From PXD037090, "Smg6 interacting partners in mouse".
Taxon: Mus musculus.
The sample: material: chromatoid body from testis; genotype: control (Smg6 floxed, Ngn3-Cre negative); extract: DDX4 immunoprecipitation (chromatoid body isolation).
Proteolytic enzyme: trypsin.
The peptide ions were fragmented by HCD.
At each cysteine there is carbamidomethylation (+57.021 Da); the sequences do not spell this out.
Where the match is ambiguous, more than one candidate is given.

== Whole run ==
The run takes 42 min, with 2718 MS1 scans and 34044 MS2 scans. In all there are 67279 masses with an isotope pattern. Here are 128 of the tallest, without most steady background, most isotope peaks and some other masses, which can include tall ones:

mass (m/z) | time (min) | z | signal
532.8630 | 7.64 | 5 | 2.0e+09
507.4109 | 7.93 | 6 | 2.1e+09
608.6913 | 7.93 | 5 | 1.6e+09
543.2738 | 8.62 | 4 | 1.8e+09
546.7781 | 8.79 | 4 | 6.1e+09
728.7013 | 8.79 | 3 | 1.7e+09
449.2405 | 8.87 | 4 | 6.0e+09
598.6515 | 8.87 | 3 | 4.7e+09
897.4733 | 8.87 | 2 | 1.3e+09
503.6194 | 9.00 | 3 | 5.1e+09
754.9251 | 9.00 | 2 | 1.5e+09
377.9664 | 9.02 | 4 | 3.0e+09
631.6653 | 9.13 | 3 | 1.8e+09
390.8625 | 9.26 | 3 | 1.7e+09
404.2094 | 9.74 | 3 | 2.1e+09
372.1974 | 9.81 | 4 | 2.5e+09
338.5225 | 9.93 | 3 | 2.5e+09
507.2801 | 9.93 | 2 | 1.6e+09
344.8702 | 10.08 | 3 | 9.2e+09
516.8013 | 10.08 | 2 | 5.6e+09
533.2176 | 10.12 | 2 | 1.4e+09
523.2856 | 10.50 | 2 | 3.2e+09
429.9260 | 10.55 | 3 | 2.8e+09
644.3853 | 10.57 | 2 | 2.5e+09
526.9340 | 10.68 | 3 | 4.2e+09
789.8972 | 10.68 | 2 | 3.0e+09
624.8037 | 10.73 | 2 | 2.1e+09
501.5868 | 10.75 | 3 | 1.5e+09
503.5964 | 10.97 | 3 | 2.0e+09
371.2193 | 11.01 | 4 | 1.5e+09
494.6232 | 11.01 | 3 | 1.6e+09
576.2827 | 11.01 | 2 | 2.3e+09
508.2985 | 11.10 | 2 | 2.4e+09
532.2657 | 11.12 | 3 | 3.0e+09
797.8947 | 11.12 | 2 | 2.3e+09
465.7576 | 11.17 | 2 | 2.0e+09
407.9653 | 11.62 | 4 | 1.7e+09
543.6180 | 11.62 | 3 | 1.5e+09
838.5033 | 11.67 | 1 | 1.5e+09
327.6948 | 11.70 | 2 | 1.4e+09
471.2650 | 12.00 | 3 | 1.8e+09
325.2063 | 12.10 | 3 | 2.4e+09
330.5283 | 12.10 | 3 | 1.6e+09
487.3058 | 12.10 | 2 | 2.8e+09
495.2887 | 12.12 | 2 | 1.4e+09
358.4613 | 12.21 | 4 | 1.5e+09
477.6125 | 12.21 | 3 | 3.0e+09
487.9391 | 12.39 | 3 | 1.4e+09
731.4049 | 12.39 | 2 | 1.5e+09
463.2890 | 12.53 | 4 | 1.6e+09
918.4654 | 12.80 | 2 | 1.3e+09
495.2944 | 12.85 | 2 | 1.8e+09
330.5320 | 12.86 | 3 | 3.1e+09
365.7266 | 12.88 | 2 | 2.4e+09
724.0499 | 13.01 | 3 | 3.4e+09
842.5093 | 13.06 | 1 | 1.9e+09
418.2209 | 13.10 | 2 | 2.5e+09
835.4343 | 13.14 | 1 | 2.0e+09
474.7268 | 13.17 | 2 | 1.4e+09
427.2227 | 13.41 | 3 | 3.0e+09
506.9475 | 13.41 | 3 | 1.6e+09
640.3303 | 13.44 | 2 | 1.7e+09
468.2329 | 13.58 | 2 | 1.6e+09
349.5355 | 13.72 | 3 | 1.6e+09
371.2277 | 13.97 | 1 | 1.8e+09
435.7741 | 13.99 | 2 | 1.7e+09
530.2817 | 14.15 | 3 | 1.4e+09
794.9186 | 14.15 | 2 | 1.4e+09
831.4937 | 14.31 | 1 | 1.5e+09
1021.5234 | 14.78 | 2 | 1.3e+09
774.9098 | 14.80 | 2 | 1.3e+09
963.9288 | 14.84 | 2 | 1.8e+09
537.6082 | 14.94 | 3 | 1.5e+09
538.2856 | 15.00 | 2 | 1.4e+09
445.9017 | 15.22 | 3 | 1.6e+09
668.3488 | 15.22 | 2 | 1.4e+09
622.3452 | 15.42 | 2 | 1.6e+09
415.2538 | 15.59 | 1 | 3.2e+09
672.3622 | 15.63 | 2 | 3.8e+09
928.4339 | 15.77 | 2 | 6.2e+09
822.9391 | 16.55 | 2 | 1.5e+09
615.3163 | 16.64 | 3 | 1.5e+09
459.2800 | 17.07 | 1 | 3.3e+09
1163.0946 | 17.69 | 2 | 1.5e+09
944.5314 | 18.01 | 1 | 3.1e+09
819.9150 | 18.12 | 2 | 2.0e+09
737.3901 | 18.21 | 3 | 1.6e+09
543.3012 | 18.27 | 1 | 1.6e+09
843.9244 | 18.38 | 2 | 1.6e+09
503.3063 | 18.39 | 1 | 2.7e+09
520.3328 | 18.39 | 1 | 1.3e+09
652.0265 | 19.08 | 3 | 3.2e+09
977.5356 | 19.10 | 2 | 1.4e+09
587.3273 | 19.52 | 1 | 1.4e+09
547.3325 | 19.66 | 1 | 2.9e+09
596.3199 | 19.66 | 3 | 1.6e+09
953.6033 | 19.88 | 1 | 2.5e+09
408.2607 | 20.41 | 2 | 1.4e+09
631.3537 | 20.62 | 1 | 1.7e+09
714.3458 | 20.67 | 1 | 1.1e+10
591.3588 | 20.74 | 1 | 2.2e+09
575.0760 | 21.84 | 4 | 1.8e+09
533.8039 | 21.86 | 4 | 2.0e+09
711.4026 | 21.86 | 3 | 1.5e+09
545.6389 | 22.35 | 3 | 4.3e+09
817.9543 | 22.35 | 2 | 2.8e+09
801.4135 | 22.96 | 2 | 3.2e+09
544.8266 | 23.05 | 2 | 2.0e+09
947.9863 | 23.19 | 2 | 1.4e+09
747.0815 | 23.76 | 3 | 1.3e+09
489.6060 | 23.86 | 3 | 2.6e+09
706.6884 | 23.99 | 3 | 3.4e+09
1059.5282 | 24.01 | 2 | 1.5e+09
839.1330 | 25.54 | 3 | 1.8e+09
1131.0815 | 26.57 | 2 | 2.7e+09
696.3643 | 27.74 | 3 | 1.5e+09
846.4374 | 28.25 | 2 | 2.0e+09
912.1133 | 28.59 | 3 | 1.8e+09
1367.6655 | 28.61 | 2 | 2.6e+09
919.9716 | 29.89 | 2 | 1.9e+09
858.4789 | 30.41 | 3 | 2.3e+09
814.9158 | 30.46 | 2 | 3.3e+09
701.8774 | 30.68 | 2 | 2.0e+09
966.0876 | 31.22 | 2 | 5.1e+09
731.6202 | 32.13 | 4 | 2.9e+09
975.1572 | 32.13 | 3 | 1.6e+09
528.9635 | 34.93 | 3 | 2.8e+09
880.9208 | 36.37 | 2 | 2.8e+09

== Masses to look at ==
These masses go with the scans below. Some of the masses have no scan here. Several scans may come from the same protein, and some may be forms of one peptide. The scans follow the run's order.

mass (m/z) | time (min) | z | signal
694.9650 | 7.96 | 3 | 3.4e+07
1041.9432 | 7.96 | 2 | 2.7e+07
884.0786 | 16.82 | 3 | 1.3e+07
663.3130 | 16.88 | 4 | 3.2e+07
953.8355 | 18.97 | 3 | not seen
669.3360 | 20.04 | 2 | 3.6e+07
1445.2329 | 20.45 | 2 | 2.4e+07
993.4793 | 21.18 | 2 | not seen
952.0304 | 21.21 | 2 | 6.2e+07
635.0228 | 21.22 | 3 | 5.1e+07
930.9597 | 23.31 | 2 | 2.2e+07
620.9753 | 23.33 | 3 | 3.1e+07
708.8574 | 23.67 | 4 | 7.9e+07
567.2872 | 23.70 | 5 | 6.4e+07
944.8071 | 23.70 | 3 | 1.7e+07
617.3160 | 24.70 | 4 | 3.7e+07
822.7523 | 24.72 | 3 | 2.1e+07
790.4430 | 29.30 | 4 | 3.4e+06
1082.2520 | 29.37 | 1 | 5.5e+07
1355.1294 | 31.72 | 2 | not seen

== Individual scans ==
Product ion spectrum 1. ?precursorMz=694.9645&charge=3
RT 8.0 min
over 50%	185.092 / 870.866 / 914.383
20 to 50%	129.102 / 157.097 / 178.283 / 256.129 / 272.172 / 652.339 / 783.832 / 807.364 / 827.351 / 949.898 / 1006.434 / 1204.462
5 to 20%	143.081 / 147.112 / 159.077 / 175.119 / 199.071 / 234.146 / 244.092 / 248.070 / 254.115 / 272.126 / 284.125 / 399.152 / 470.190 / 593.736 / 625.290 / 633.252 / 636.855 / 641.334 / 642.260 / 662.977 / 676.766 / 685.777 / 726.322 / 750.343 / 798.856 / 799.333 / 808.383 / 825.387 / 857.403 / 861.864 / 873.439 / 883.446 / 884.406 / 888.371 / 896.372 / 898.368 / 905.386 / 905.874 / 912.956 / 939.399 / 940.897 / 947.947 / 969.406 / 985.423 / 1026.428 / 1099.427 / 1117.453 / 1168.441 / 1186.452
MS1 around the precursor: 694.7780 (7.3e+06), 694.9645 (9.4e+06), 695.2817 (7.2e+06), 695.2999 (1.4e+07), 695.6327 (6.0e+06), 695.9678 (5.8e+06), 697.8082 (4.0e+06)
Rank 1: (ac)-AAASSSDSDSGRAESNEANSK
Est. probability: 99%
Runners-up: none close
Protein: BBSome complex member BBS1 (Bbs1, Q3V3N7)
Interpreted peaks: y1-H2O (129.10), internal AA (143.08), y1 (147.11), a2 (157.10), internal AS (159.08), b2 (185.09), y2 (234.15), internal NE (244.09), b3 (256.13), y12^2+ (625.29), y14^2+ (726.32), y15^2+ (783.83), y16^2+ (827.35), y17-H2O^2+ (861.86), y17^2+ (870.87), y18-H2O^2+ (905.39), y18-NH3^2+ (905.87), y18^2+ (914.38), y19-H2O^2+ (940.90), y19^2+ (949.90), y20^2+ (985.42)

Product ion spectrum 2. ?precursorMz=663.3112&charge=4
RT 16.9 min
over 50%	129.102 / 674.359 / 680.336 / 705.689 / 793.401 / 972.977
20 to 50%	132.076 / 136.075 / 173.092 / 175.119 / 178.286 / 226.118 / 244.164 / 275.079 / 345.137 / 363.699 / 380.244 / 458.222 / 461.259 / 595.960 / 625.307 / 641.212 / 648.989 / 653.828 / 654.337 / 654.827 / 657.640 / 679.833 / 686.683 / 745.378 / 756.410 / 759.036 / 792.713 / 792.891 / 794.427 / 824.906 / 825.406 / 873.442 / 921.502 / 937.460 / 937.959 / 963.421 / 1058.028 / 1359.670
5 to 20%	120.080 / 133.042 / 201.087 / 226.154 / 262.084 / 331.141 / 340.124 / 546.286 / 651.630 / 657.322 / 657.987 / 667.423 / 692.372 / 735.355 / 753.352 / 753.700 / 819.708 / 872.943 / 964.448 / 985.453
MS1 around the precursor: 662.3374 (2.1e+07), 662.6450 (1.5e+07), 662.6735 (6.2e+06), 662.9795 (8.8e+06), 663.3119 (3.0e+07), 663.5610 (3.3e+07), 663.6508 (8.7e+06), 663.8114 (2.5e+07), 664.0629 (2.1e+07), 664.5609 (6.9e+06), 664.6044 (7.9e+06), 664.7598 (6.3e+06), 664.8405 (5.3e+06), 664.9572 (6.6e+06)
Rank 1: NCTCGLAEELEREQSKAQSSQPK
Est. probability: 99%
Runners-up: none close
Protein: Anamorsin (Ciapin1, Q8WTY4)
Interpreted peaks: y1-H2O (129.10), imm. C(cam) (133.04), y2-H2O (226.15), y2 (244.16), b2 (275.08), internal CGL (331.14), internal EQS (345.14), y5 (546.29), y16^3+ (625.31), y17^3+ (648.99), y6-NH3 (657.32), y18^3+ (686.68), y19^3+ (705.69), y7 (745.38), y20^3+ (759.04), y21^3+ (792.71), y15^2+ (872.94), y15^2+ isotope (873.44), y16^2+ (937.46), y16^2+ isotope (937.96), y17^2+ (972.98), y19^2+ (1058.03)

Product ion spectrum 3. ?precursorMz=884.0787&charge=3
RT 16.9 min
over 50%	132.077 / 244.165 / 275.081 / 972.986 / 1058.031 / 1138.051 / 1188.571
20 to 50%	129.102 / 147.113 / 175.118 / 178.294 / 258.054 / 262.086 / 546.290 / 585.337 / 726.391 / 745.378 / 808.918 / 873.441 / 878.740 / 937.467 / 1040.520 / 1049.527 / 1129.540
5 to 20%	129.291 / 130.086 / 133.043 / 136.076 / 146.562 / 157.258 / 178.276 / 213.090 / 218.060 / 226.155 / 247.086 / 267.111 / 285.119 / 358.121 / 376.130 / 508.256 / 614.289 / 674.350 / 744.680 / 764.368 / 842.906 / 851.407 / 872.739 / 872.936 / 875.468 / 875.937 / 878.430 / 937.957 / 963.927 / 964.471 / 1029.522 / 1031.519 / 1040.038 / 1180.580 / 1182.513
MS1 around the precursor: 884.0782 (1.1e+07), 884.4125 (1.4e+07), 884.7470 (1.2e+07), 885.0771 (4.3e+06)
Same neutral mass as scan 2, at another charge and at about the same time. Shared peaks include scan 2's b2, y2, y5, y7, y15^2+, y16^2+, y17^2+ and y19^2+.
Rank 1: NCTCGLAEELEREQSKAQSSQPK
Est. probability: 99%
Runners-up: none close
Protein: Anamorsin (Ciapin1, Q8WTY4)
Interpreted peaks: y1-H2O (129.10), y1-NH3 (130.09), imm. C(cam) (133.04), y1 (147.11), internal CG (218.06), y2-H2O (226.16), y2 (244.17), a2 (247.09), b2-NH3 (258.05), internal CT (262.09), b2 (275.08), b3-H2O (358.12), b3 (376.13), y5 (546.29), y6 (674.35), y7 (745.38), y15^2+ (872.94), y15^2+ isotope (873.44), y16^2+ (937.47), y17-NH3^2+ (964.47), y17^2+ (972.99), y18^2+ (1029.52), y19-NH3^2+ (1049.53), y19^2+ (1058.03), y20-NH3^2+ (1129.54), y20^2+ (1138.05), y21^2+ (1188.57)

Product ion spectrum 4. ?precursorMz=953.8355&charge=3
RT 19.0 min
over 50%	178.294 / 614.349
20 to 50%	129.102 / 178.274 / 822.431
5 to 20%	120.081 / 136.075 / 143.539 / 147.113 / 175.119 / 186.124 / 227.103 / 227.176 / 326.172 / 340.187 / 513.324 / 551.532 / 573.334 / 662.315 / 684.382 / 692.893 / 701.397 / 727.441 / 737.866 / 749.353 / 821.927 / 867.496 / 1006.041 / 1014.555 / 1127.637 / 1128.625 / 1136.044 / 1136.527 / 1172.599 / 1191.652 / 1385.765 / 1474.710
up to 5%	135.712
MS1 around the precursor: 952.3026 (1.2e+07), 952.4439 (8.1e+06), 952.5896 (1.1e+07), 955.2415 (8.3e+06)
Rank 1: ILRPGGCLFLKEPVETAEVNNDKMK via the M+1 peak
Est. probability: 90%
Runners-up: none close
Protein: Anamorsin (Ciapin1, Q8WTY4)
Interpreted peaks: imm. F (120.08), y1-H2O (129.10), y1 (147.11), b2 (227.18), internal EPV (326.17), b12-NH3^2+ (684.38), b12^2+ (692.89), y13^2+ (737.87), b8 (867.50), b18^2+ (1006.04), b9 (1014.56), b10 (1127.64), y13 (1474.71)

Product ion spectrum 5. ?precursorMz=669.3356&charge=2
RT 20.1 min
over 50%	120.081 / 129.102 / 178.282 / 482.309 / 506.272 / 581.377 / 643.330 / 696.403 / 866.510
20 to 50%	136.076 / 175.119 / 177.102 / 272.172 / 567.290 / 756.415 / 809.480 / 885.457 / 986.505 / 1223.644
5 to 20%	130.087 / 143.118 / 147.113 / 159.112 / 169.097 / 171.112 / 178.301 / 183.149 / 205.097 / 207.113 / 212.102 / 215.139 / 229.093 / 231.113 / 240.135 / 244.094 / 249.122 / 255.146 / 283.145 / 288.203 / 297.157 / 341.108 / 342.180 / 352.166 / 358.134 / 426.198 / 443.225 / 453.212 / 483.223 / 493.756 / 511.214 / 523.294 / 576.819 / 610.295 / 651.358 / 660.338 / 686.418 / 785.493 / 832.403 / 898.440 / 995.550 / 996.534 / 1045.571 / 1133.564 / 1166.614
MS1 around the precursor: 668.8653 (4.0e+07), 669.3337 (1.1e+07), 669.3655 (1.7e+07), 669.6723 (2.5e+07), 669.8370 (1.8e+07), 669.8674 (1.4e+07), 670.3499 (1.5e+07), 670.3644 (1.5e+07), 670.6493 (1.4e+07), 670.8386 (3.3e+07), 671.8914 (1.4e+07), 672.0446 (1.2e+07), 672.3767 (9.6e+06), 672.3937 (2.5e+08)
Rank 1: GFFTEIHPYAR
Est. probability: 99%
Runners-up: none close
Protein: 1700074P13Rik protein (Prss59, Q9D9G7)
Interpreted peaks: imm. F (120.08), imm. Y (136.08), y1 (175.12), a2 (177.10), b2 (205.10), b3 (352.17), b4 (453.21), y8^2+ (493.76), y4 (506.27), y9^2+ (567.29), y5 (643.33), y6 (756.42), b7 (832.40), y7 (885.46), y8 (986.51), y9 (1133.56)
Probably co-isolated: IGGNEGIDVPIPR, charge 2, m/z 668.87; its peaks: b2 (171.11), y2 (272.17), b4 (342.18), y4 (482.31), y5 (581.38), y6 (696.40), y8 (866.51), y9 (995.55), y11 (1166.61), y12 (1223.64)

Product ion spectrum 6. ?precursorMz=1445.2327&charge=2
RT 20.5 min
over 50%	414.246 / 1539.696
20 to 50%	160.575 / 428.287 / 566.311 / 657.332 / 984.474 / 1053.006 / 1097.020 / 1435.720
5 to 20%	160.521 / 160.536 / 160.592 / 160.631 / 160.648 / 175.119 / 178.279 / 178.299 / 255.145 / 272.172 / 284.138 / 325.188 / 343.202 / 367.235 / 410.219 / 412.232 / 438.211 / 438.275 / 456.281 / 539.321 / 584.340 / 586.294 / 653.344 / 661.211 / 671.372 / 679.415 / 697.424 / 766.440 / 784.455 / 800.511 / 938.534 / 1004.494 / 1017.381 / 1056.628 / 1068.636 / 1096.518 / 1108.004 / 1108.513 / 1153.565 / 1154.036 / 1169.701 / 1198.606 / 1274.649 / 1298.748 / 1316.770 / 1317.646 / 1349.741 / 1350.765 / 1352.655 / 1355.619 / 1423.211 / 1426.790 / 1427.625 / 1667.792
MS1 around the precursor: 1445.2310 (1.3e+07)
Rank 1: LAASLQISPGPWKPSGGQEPTEAGDAAPR via the M+1 peak
Est. probability: 99%
Runners-up: none close
Protein: Adenosine deaminase domain-containing protein 2 (Adad2, Q9D5P4)
Interpreted peaks: y1 (175.12), y2-NH3 (255.15), y2 (272.17), internal PW (284.14), b4-H2O (325.19), internal PWK (412.23), y4 (414.25), a5 (428.29), internal PGPW (438.21), b5-H2O (438.28), b5 (456.28), internal PGPWK (566.31), b6 (584.34), y6 (586.29), internal PWKPSG (653.34), y7 (657.33), b7-H2O (679.42), b7 (697.42), b8-H2O (766.44), b8 (784.46), b10 (938.53), y10 (984.47), y21^2+ (1053.01), y22^2+ (1096.52), y22^2+ isotope (1097.02), y14 (1355.62), parent-H2O^2+ (1435.72), y16 (1539.70), y17 (1667.79)

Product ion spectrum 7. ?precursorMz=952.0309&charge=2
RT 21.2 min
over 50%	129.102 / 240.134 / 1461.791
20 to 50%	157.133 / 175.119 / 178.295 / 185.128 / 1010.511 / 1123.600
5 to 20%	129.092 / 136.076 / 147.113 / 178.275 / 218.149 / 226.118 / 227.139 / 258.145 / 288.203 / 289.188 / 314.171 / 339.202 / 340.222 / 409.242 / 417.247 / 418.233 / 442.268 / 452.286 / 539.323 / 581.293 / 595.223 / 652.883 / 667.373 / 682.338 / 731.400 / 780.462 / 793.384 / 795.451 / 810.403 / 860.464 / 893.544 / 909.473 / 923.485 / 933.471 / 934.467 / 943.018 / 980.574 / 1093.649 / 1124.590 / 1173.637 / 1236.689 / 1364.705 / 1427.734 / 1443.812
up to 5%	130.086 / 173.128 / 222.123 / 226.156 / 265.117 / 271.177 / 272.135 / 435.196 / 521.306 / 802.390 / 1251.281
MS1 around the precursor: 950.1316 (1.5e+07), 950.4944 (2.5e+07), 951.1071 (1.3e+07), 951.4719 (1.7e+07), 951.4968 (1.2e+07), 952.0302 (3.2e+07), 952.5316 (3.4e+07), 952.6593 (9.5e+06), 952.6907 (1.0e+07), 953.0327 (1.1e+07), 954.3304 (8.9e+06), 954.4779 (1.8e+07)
Rank 1: ALEKPQLLSLQTYEAAK
Est. probability: 99%
Runners-up: none close
Protein: Adenosine deaminase domain-containing protein 2 (Adad2, Q9D5P4)
Interpreted peaks: y1-H2O (129.10), y1-NH3 (130.09), imm. Y (136.08), y1 (147.11), a2 (157.13), b2 (185.13), y2 (218.15), internal PQ (226.12), internal KP (226.16), internal EK-H2O (240.13), internal EK (258.15), internal TY (265.12), y3-H2O (271.18), y3 (289.19), b3 (314.17), internal PQL (339.20), y4 (418.23), b4 (442.27), internal PQLL (452.29), b5-H2O (521.31), b5 (539.32), y5 (581.29), b12-H2O^2+ (652.88), b6 (667.37), y6 (682.34), y13^2+ (731.40), b7 (780.46), y7-NH3 (793.38), y14^2+ (795.45), y7 (810.40), b8 (893.54), y8 (923.49), parent-H2O^2+ (943.02), b9 (980.57), y9 (1010.51), b10 (1093.65), y10 (1123.60), y11 (1236.69), y13 (1461.79)

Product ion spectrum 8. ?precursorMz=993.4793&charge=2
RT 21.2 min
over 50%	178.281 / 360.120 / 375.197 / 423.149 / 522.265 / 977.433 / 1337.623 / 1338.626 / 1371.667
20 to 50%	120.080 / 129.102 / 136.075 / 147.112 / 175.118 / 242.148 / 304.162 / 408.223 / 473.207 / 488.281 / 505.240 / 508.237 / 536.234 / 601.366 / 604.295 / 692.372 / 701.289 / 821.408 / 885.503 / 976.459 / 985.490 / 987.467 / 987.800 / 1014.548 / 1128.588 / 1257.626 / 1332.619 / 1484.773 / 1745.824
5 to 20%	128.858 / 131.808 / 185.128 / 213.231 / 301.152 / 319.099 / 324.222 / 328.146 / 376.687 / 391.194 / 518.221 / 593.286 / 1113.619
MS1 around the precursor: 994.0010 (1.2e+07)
Rank 1: unidentified

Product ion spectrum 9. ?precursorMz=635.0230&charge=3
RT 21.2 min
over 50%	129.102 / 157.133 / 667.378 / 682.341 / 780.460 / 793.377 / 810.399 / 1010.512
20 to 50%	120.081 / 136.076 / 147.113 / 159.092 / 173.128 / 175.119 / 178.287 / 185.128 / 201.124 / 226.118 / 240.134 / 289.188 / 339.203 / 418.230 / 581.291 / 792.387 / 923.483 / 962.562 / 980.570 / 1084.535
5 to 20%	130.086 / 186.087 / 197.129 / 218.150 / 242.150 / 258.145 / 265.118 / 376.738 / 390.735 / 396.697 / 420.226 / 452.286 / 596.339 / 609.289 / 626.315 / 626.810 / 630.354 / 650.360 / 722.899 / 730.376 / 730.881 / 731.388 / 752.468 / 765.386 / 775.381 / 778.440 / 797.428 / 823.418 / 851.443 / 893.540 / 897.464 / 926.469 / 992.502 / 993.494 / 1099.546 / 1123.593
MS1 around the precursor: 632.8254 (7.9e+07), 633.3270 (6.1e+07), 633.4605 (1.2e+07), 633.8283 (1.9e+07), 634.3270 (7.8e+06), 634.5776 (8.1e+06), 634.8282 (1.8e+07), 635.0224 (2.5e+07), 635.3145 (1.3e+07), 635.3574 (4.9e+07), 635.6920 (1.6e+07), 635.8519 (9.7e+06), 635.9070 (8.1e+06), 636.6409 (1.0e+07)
Same neutral mass as scan 7, in a different charge state and at about the same time. Recurring here: scan 7's y3, y4, y5, y6, y7, y8, y9 and y10.
Rank 1: ALEKPQLLSLQTYEAAK
Est. probability: 99%
Runners-up: none close
Protein: Adenosine deaminase domain-containing protein 2 (Adad2, Q9D5P4)
Interpreted peaks: y1-H2O (129.10), y1-NH3 (130.09), imm. Y (136.08), y1 (147.11), a2 (157.13), b2 (185.13), y2-NH3 (201.12), y2 (218.15), internal PQ (226.12), internal EK-H2O (240.13), internal QL (242.15), internal EK (258.15), internal TY (265.12), y3 (289.19), internal PQL (339.20), b7^2+ (390.74), y7-H2O^2+ (396.70), y4 (418.23), internal PQLL (452.29), y5 (581.29), b6 (667.38), y6 (682.34), a7 (752.47), b7 (780.46), y7-H2O (792.39), y7-NH3 (793.38), y7 (810.40), b8 (893.54), y8 (923.48), b9-H2O (962.56), b9 (980.57), y9-H2O (992.50), y9-NH3 (993.49), y9 (1010.51), y10 (1123.59)

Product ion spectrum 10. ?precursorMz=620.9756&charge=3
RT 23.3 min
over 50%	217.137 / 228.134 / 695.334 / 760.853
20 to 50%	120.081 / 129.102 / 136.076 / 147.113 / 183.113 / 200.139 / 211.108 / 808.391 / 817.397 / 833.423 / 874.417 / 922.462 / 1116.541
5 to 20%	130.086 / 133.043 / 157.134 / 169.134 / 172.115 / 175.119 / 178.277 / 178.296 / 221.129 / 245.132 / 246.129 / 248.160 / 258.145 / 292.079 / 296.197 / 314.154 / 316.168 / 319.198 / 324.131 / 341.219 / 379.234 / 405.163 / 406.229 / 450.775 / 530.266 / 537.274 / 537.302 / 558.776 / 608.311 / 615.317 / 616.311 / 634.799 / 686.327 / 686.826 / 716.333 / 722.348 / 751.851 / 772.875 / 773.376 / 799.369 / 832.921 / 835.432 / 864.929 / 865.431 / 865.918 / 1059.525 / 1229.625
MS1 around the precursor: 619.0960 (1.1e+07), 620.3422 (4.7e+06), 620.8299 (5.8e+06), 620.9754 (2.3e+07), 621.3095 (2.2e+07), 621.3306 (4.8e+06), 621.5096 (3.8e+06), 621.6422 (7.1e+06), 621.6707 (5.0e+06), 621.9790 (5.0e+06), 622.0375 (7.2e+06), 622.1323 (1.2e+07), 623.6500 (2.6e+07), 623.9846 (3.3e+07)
Rank 1: INIMCIGHSLNAMSATK
Est. probability: 99%
Runners-up: none close
Protein: 1700074P13Rik protein (Prss59, Q9D9G7)
Interpreted peaks: y1-H2O (129.10), y1-NH3 (130.09), imm. C(cam) (133.04), y1 (147.11), a2 (200.14), b2-NH3 (211.11), internal IM-CO (217.14), b2 (228.13), internal IM (245.13), y2 (248.16), internal MC (292.08), y3 (319.20), b3 (341.22), internal IMC (405.16), y4 (406.23), y10^2+ (530.27), y5 (537.27), y11^2+ (558.78), y6 (608.31), y12^2+ (615.32), y13-H2O^2+ (686.33), y13-NH3^2+ (686.83), y13^2+ (695.33), y7 (722.35), y14-H2O^2+ (751.85), y14^2+ (760.85), y15-H2O^2+ (808.39), y15^2+ (817.40), y8 (835.43), y16^2+ (874.42), y9 (922.46), y10 (1059.53), y11 (1116.54), y12 (1229.63)

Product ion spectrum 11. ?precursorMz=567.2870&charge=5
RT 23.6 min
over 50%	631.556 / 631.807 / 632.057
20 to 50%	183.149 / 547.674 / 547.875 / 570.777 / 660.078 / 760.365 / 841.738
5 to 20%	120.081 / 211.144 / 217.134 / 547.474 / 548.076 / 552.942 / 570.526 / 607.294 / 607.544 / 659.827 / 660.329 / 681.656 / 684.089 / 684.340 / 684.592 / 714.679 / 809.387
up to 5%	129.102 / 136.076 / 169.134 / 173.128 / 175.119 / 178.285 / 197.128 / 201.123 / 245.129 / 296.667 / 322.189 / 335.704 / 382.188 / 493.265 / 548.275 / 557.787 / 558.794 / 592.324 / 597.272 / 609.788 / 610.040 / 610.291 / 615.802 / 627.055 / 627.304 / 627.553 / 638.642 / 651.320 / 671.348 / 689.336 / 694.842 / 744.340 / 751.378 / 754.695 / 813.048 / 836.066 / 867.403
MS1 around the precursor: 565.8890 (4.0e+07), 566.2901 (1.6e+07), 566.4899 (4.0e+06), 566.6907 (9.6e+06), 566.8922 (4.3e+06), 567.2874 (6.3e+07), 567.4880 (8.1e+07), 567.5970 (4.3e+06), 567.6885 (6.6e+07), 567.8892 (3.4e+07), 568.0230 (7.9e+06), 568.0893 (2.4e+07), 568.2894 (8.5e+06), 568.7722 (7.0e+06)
Rank 1: VPLPFHVEQEAREGEEWERELPR
Est. probability: 99%
Runners-up: none close
Protein: thioredoxin-dependent peroxiredoxin (Prdx4, B1AZS9)
Interpreted peaks: imm. F (120.08), a2 (169.13), y1 (175.12), b2 (197.13), y5^2+ (335.70), internal PFH (382.19), y7^2+ (493.27), y22^5+ (547.47), y22^5+ isotope (547.67), y22^5+ 2nd isotope (547.88), y22^5+ 3rd isotope (548.08), y13^3+ (552.94), y8^2+ (557.79), internal PLPFH (592.32), y15^3+ (638.64), y16^3+ (681.66), y17^3+ (714.68), y18^3+ (760.37), y19^3+ (809.39), y20^3+ (841.74)

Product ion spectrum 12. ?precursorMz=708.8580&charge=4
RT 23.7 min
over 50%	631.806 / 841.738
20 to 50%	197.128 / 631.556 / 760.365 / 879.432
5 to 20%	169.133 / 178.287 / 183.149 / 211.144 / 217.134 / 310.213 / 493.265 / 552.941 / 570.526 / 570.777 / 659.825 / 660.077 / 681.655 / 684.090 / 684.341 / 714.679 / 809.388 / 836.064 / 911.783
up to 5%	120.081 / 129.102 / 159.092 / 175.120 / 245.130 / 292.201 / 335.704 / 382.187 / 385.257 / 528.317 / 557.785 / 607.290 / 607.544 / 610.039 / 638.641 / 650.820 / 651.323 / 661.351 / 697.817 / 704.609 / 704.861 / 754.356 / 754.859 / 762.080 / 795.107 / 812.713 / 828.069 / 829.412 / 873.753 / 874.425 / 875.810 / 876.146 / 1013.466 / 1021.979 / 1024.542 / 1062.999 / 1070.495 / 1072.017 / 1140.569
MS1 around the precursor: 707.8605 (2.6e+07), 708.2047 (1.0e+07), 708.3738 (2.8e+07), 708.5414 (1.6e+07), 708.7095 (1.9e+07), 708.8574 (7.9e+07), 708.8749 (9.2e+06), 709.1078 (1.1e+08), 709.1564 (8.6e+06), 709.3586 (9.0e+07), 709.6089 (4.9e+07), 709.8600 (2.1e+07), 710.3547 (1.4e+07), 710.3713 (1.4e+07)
The same neutral mass as scan 11, in a different charge state and at about the same time. Shared peaks include that scan's y8^2+, y13^3+, y15^3+, y16^3+, y17^3+, y18^3+, y19^3+ and y20^3+.
Rank 1: VPLPFHVEQEAREGEEWERELPR
Est. probability: 99%
Runners-up: none close
Protein: thioredoxin-dependent peroxiredoxin (Prdx4, B1AZS9)
Interpreted peaks: imm. F (120.08), imm. W (159.09), a2 (169.13), y1 (175.12), internal PL-CO (183.15), b2 (197.13), internal PL (211.14), internal PF-CO (217.13), internal PF (245.13), b3-H2O (292.20), b3 (310.21), y5^2+ (335.70), internal PFH (382.19), y3 (385.26), y7^2+ (493.27), y13^3+ (552.94), y8^2+ (557.79), y20^4+ (631.56), y20^4+ isotope (631.81), y15^3+ (638.64), y10^2+ (650.82), y10^2+ isotope (651.32), y21^4+ (659.83), y21^4+ isotope (660.08), y16^3+ (681.66), y22^4+ (684.09), y22^4+ isotope (684.34), y17^3+ (714.68), y18^3+ (760.37), y19^3+ (809.39), y20^3+ (841.74), y21^3+ (879.43), y22^3+ (911.78), y16-NH3^2+ (1013.47), y16^2+ (1021.98), y17-NH3^2+ (1063.00)

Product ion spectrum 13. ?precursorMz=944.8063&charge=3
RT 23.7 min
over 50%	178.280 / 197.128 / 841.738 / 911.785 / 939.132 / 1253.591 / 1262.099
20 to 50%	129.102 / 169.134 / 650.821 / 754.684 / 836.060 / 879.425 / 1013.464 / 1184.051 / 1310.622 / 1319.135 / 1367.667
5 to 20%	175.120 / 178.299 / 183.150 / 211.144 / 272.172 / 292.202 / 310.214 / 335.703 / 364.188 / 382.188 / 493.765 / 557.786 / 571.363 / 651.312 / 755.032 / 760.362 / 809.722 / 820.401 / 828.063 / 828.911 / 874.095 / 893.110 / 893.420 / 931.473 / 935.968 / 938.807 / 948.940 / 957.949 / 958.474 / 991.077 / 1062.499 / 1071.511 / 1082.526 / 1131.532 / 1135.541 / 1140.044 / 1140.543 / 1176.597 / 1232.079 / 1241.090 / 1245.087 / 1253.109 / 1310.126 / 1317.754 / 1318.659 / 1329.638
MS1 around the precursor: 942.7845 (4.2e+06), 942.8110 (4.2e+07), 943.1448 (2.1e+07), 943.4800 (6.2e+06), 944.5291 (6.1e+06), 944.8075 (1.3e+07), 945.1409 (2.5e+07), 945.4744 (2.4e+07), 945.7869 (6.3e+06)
Same neutral mass as scan 11, at another charge and at about the same time. Recurring here: that scan's b2, y1, y5^2+, y8^2+ and y20^3+.
Rank 1: VPLPFHVEQEAREGEEWERELPR
Est. probability: 98%
Runners-up: none close
Protein: thioredoxin-dependent peroxiredoxin (Prdx4, B1AZS9)
Interpreted peaks: a2 (169.13), y1 (175.12), internal PL-CO (183.15), b2 (197.13), internal PL (211.14), y2 (272.17), b3-H2O (292.20), b3 (310.21), y5^2+ (335.70), internal PFH (382.19), y8^2+ (557.79), y10^2+ (650.82), y13-NH3^2+ (820.40), y13^2+ (828.91), y20^3+ (841.74), y14^2+ (893.42), y22^3+ (911.79), parent-H2O^3+ (938.81), parent-NH3^3+ (939.13), y15-NH3^2+ (948.94), y16-NH3^2+ (1013.46), y17-H2O^2+ (1062.50), y17^2+ (1071.51), y18-NH3^2+ (1131.53), y18^2+ (1140.04), y18^2+ isotope (1140.54), b10 (1176.60), y20-H2O^2+ (1253.11), y20-NH3^2+ (1253.59), y20^2+ (1262.10), y21-NH3^2+ (1310.13), y21-NH3^2+ isotope (1310.62), y21^2+ (1318.66), b22^2+ (1329.64)

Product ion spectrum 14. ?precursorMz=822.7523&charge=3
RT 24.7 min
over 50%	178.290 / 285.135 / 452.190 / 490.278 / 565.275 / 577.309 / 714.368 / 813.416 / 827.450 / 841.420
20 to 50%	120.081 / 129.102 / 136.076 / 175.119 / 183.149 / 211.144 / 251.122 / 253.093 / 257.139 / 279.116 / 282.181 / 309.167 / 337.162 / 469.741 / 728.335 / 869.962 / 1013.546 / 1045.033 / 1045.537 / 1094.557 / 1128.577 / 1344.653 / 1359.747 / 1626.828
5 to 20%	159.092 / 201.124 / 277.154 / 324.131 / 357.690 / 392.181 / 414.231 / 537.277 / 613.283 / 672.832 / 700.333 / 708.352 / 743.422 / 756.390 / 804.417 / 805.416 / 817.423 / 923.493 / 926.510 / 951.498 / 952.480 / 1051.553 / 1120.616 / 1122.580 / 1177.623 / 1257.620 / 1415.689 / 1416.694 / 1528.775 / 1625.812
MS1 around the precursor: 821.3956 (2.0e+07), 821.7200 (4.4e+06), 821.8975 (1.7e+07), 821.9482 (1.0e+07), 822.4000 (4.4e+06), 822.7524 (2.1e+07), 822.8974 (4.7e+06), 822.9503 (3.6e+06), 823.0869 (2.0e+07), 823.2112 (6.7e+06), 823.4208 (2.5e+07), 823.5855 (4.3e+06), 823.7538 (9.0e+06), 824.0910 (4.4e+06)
Rank 1: GAAHDIYLPLASEDSVLHSPAFR
Est. probability: 99%
Runners-up: none close
Protein: Adenosine deaminase domain-containing protein 2 (Adad2, Q9D5P4)
Interpreted peaks: imm. F (120.08), imm. Y (136.08), y1 (175.12), internal LP-CO (183.15), internal LP (211.14), internal HD (253.09), internal IY (277.15), internal PLA (282.18), a4 (309.17), internal AHD (324.13), b4 (337.16), y6^2+ (357.69), internal DIY (392.18), y7^2+ (414.23), b5 (452.19), b9^2+ (469.74), y4 (490.28), a6 (537.28), b6 (565.28), y5 (577.31), internal PLASED (613.28), y12^2+ (672.83), y13^2+ (708.35), y6 (714.37), b7 (728.34), y14-NH3^2+ (756.39), y15-H2O^2+ (804.42), y15^2+ (813.42), y7 (827.45), b8 (841.42), y16^2+ (869.96), y8 (926.51), y17^2+ (951.50), y9 (1013.55), b10 (1051.55), b11 (1122.58), y10 (1128.58), y11 (1257.62), y12 (1344.65), y13 (1415.69), y13 isotope (1416.69), y14 (1528.78), y15 (1625.81), y15 isotope (1626.83)

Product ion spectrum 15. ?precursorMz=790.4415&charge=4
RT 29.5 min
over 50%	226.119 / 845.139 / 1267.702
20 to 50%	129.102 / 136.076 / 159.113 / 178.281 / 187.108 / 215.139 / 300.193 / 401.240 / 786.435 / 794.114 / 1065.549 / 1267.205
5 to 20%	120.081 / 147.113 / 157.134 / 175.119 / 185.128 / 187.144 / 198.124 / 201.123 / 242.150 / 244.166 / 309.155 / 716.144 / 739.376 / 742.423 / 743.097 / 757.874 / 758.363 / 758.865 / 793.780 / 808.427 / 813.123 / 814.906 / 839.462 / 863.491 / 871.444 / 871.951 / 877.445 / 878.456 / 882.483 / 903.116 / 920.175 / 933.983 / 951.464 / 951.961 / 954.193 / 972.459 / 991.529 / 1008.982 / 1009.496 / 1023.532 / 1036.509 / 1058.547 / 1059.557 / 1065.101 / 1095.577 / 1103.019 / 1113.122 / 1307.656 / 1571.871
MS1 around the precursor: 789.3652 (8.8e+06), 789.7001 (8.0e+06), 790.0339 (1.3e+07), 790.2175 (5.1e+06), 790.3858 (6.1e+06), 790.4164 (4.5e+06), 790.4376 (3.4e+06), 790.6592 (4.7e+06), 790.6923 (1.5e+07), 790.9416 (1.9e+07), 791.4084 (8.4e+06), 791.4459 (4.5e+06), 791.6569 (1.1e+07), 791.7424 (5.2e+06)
Rank 1: SVLTPQPGPGPPFALKPGVFLHLYVSNTPK
Est. probability: 90%
Runners-up: none close
Protein: Adenosine deaminase domain-containing protein 2 (Adad2, Q9D5P4)
Interpreted peaks: imm. F (120.08), y1-H2O (129.10), imm. Y (136.08), y1 (147.11), a2 (159.11), b2 (187.11), y2 (244.17), b3 (300.19), internal PGPG (309.16), b4 (401.24), y20^3+ (742.42), y14^2+ (786.44), y22^3+ (793.78), y22^3+ isotope (794.11), y7 (808.43), y24^3+ (845.14), y26^3+ (920.18), y20^2+ (1113.12), y24^2+ (1267.21), y24^2+ isotope (1267.70), y14 (1571.87)

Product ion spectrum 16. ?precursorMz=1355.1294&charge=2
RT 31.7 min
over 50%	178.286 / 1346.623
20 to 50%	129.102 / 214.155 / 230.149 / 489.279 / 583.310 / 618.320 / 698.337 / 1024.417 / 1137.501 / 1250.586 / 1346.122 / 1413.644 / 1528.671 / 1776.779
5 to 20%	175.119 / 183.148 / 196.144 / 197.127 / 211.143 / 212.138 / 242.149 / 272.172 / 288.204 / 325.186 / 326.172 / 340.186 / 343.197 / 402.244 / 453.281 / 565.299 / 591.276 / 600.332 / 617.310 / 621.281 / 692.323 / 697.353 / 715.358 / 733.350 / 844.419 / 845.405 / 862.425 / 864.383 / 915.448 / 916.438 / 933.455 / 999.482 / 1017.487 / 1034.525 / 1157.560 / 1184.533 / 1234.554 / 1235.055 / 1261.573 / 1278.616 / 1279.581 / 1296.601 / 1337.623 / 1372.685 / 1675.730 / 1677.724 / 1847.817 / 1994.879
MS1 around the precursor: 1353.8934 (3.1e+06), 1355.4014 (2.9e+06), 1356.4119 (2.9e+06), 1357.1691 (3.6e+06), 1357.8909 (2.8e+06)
Rank 1: QITKEDFATFDYILCMDESNLR
Est. probability: 99%
Runners-up: none close
Protein: Low molecular weight phosphotyrosine protein phosphatase (Acp1, Q9D358)
Interpreted peaks: y1 (175.12), internal TK-H2O (212.14), a2 (214.16), internal TK (230.15), b2 (242.15), y2 (288.20), b3-H2O (325.19), b3-NH3 (326.17), b3 (343.20), y3 (402.24), b4-H2O (453.28), y4 (489.28), b5-NH3 (583.31), b5 (600.33), y5 (618.32), b6-H2O (697.35), b6-NH3 (698.34), b6 (715.36), y6 (733.35), b7-H2O (844.42), b7-NH3 (845.41), b7 (862.43), y7 (864.38), b8-H2O (915.45), b8-NH3 (916.44), b8 (933.46), b9-NH3 (1017.49), y8 (1024.42), b9 (1034.53), y9 (1137.50), y20^2+ (1234.55), y20^2+ isotope (1235.06), y10 (1250.59), b11-H2O (1278.62), b11-NH3 (1279.58), b11 (1296.60), parent-H2O^2+ (1346.12), parent-NH3^2+ (1346.62), y11 (1413.64), y12 (1528.67), y13 (1675.73), y14 (1776.78), y15 (1847.82), y16 (1994.88)

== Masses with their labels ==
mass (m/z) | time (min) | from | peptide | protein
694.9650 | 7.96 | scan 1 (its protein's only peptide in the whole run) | (ac)-AAASSSDSDSGRAESNEANSK | Bbs1 (rests on one peptide)
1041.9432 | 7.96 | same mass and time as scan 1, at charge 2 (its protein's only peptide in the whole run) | (ac)-AAASSSDSDSGRAESNEANSK | Bbs1 (rests on one peptide)
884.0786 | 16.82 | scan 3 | NCTCGLAEELEREQSKAQSSQPK | Ciapin1
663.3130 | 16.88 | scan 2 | NCTCGLAEELEREQSKAQSSQPK | Ciapin1
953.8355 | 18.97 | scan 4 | ILRPGGCLFLKEPVETAEVNNDKMK via the M+1 peak | Ciapin1
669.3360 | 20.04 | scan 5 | GFFTEIHPYAR | Prss59
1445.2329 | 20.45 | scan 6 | LAASLQISPGPWKPSGGQEPTEAGDAAPR via the M+1 peak | Adad2
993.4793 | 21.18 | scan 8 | no label | -
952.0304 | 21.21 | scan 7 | ALEKPQLLSLQTYEAAK | Adad2
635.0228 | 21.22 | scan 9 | ALEKPQLLSLQTYEAAK | Adad2
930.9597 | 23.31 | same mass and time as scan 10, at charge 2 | INIMCIGHSLNAMSATK | Prss59
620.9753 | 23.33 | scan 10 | INIMCIGHSLNAMSATK | Prss59
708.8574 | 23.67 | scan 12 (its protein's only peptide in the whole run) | VPLPFHVEQEAREGEEWERELPR | Prdx4 (rests on one peptide)
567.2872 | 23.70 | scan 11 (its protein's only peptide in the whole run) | VPLPFHVEQEAREGEEWERELPR | Prdx4 (rests on one peptide)
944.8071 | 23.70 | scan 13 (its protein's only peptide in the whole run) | VPLPFHVEQEAREGEEWERELPR | Prdx4 (rests on one peptide)
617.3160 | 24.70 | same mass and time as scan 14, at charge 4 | GAAHDIYLPLASEDSVLHSPAFR | Adad2
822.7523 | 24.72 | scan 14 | GAAHDIYLPLASEDSVLHSPAFR | Adad2
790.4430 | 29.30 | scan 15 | SVLTPQPGPGPPFALKPGVFLHLYVSNTPK | Adad2
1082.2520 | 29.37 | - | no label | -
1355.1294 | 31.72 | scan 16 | QITKEDFATFDYILCMDESNLR | Acp1

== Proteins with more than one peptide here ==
- Scans 2, 3 and 4: 2 peptides of Anamorsin (Ciapin1, Q8WTY4). These scans cover residues 86-110 and 246-268 of its 309 residues.
- Scans 5 and 10: 2 peptides of 1700074P13Rik protein (Prss59, Q9D9G7). These scans cover residues 186-202 and 232-242 of its 251 residues.
- Scans 6, 7, 9, 14 and 15: 4 peptides of Adenosine deaminase domain-containing protein 2 (Adad2, Q9D5P4). These scans cover residues 14-42, 293-345 and 511-527 of its 561 residues.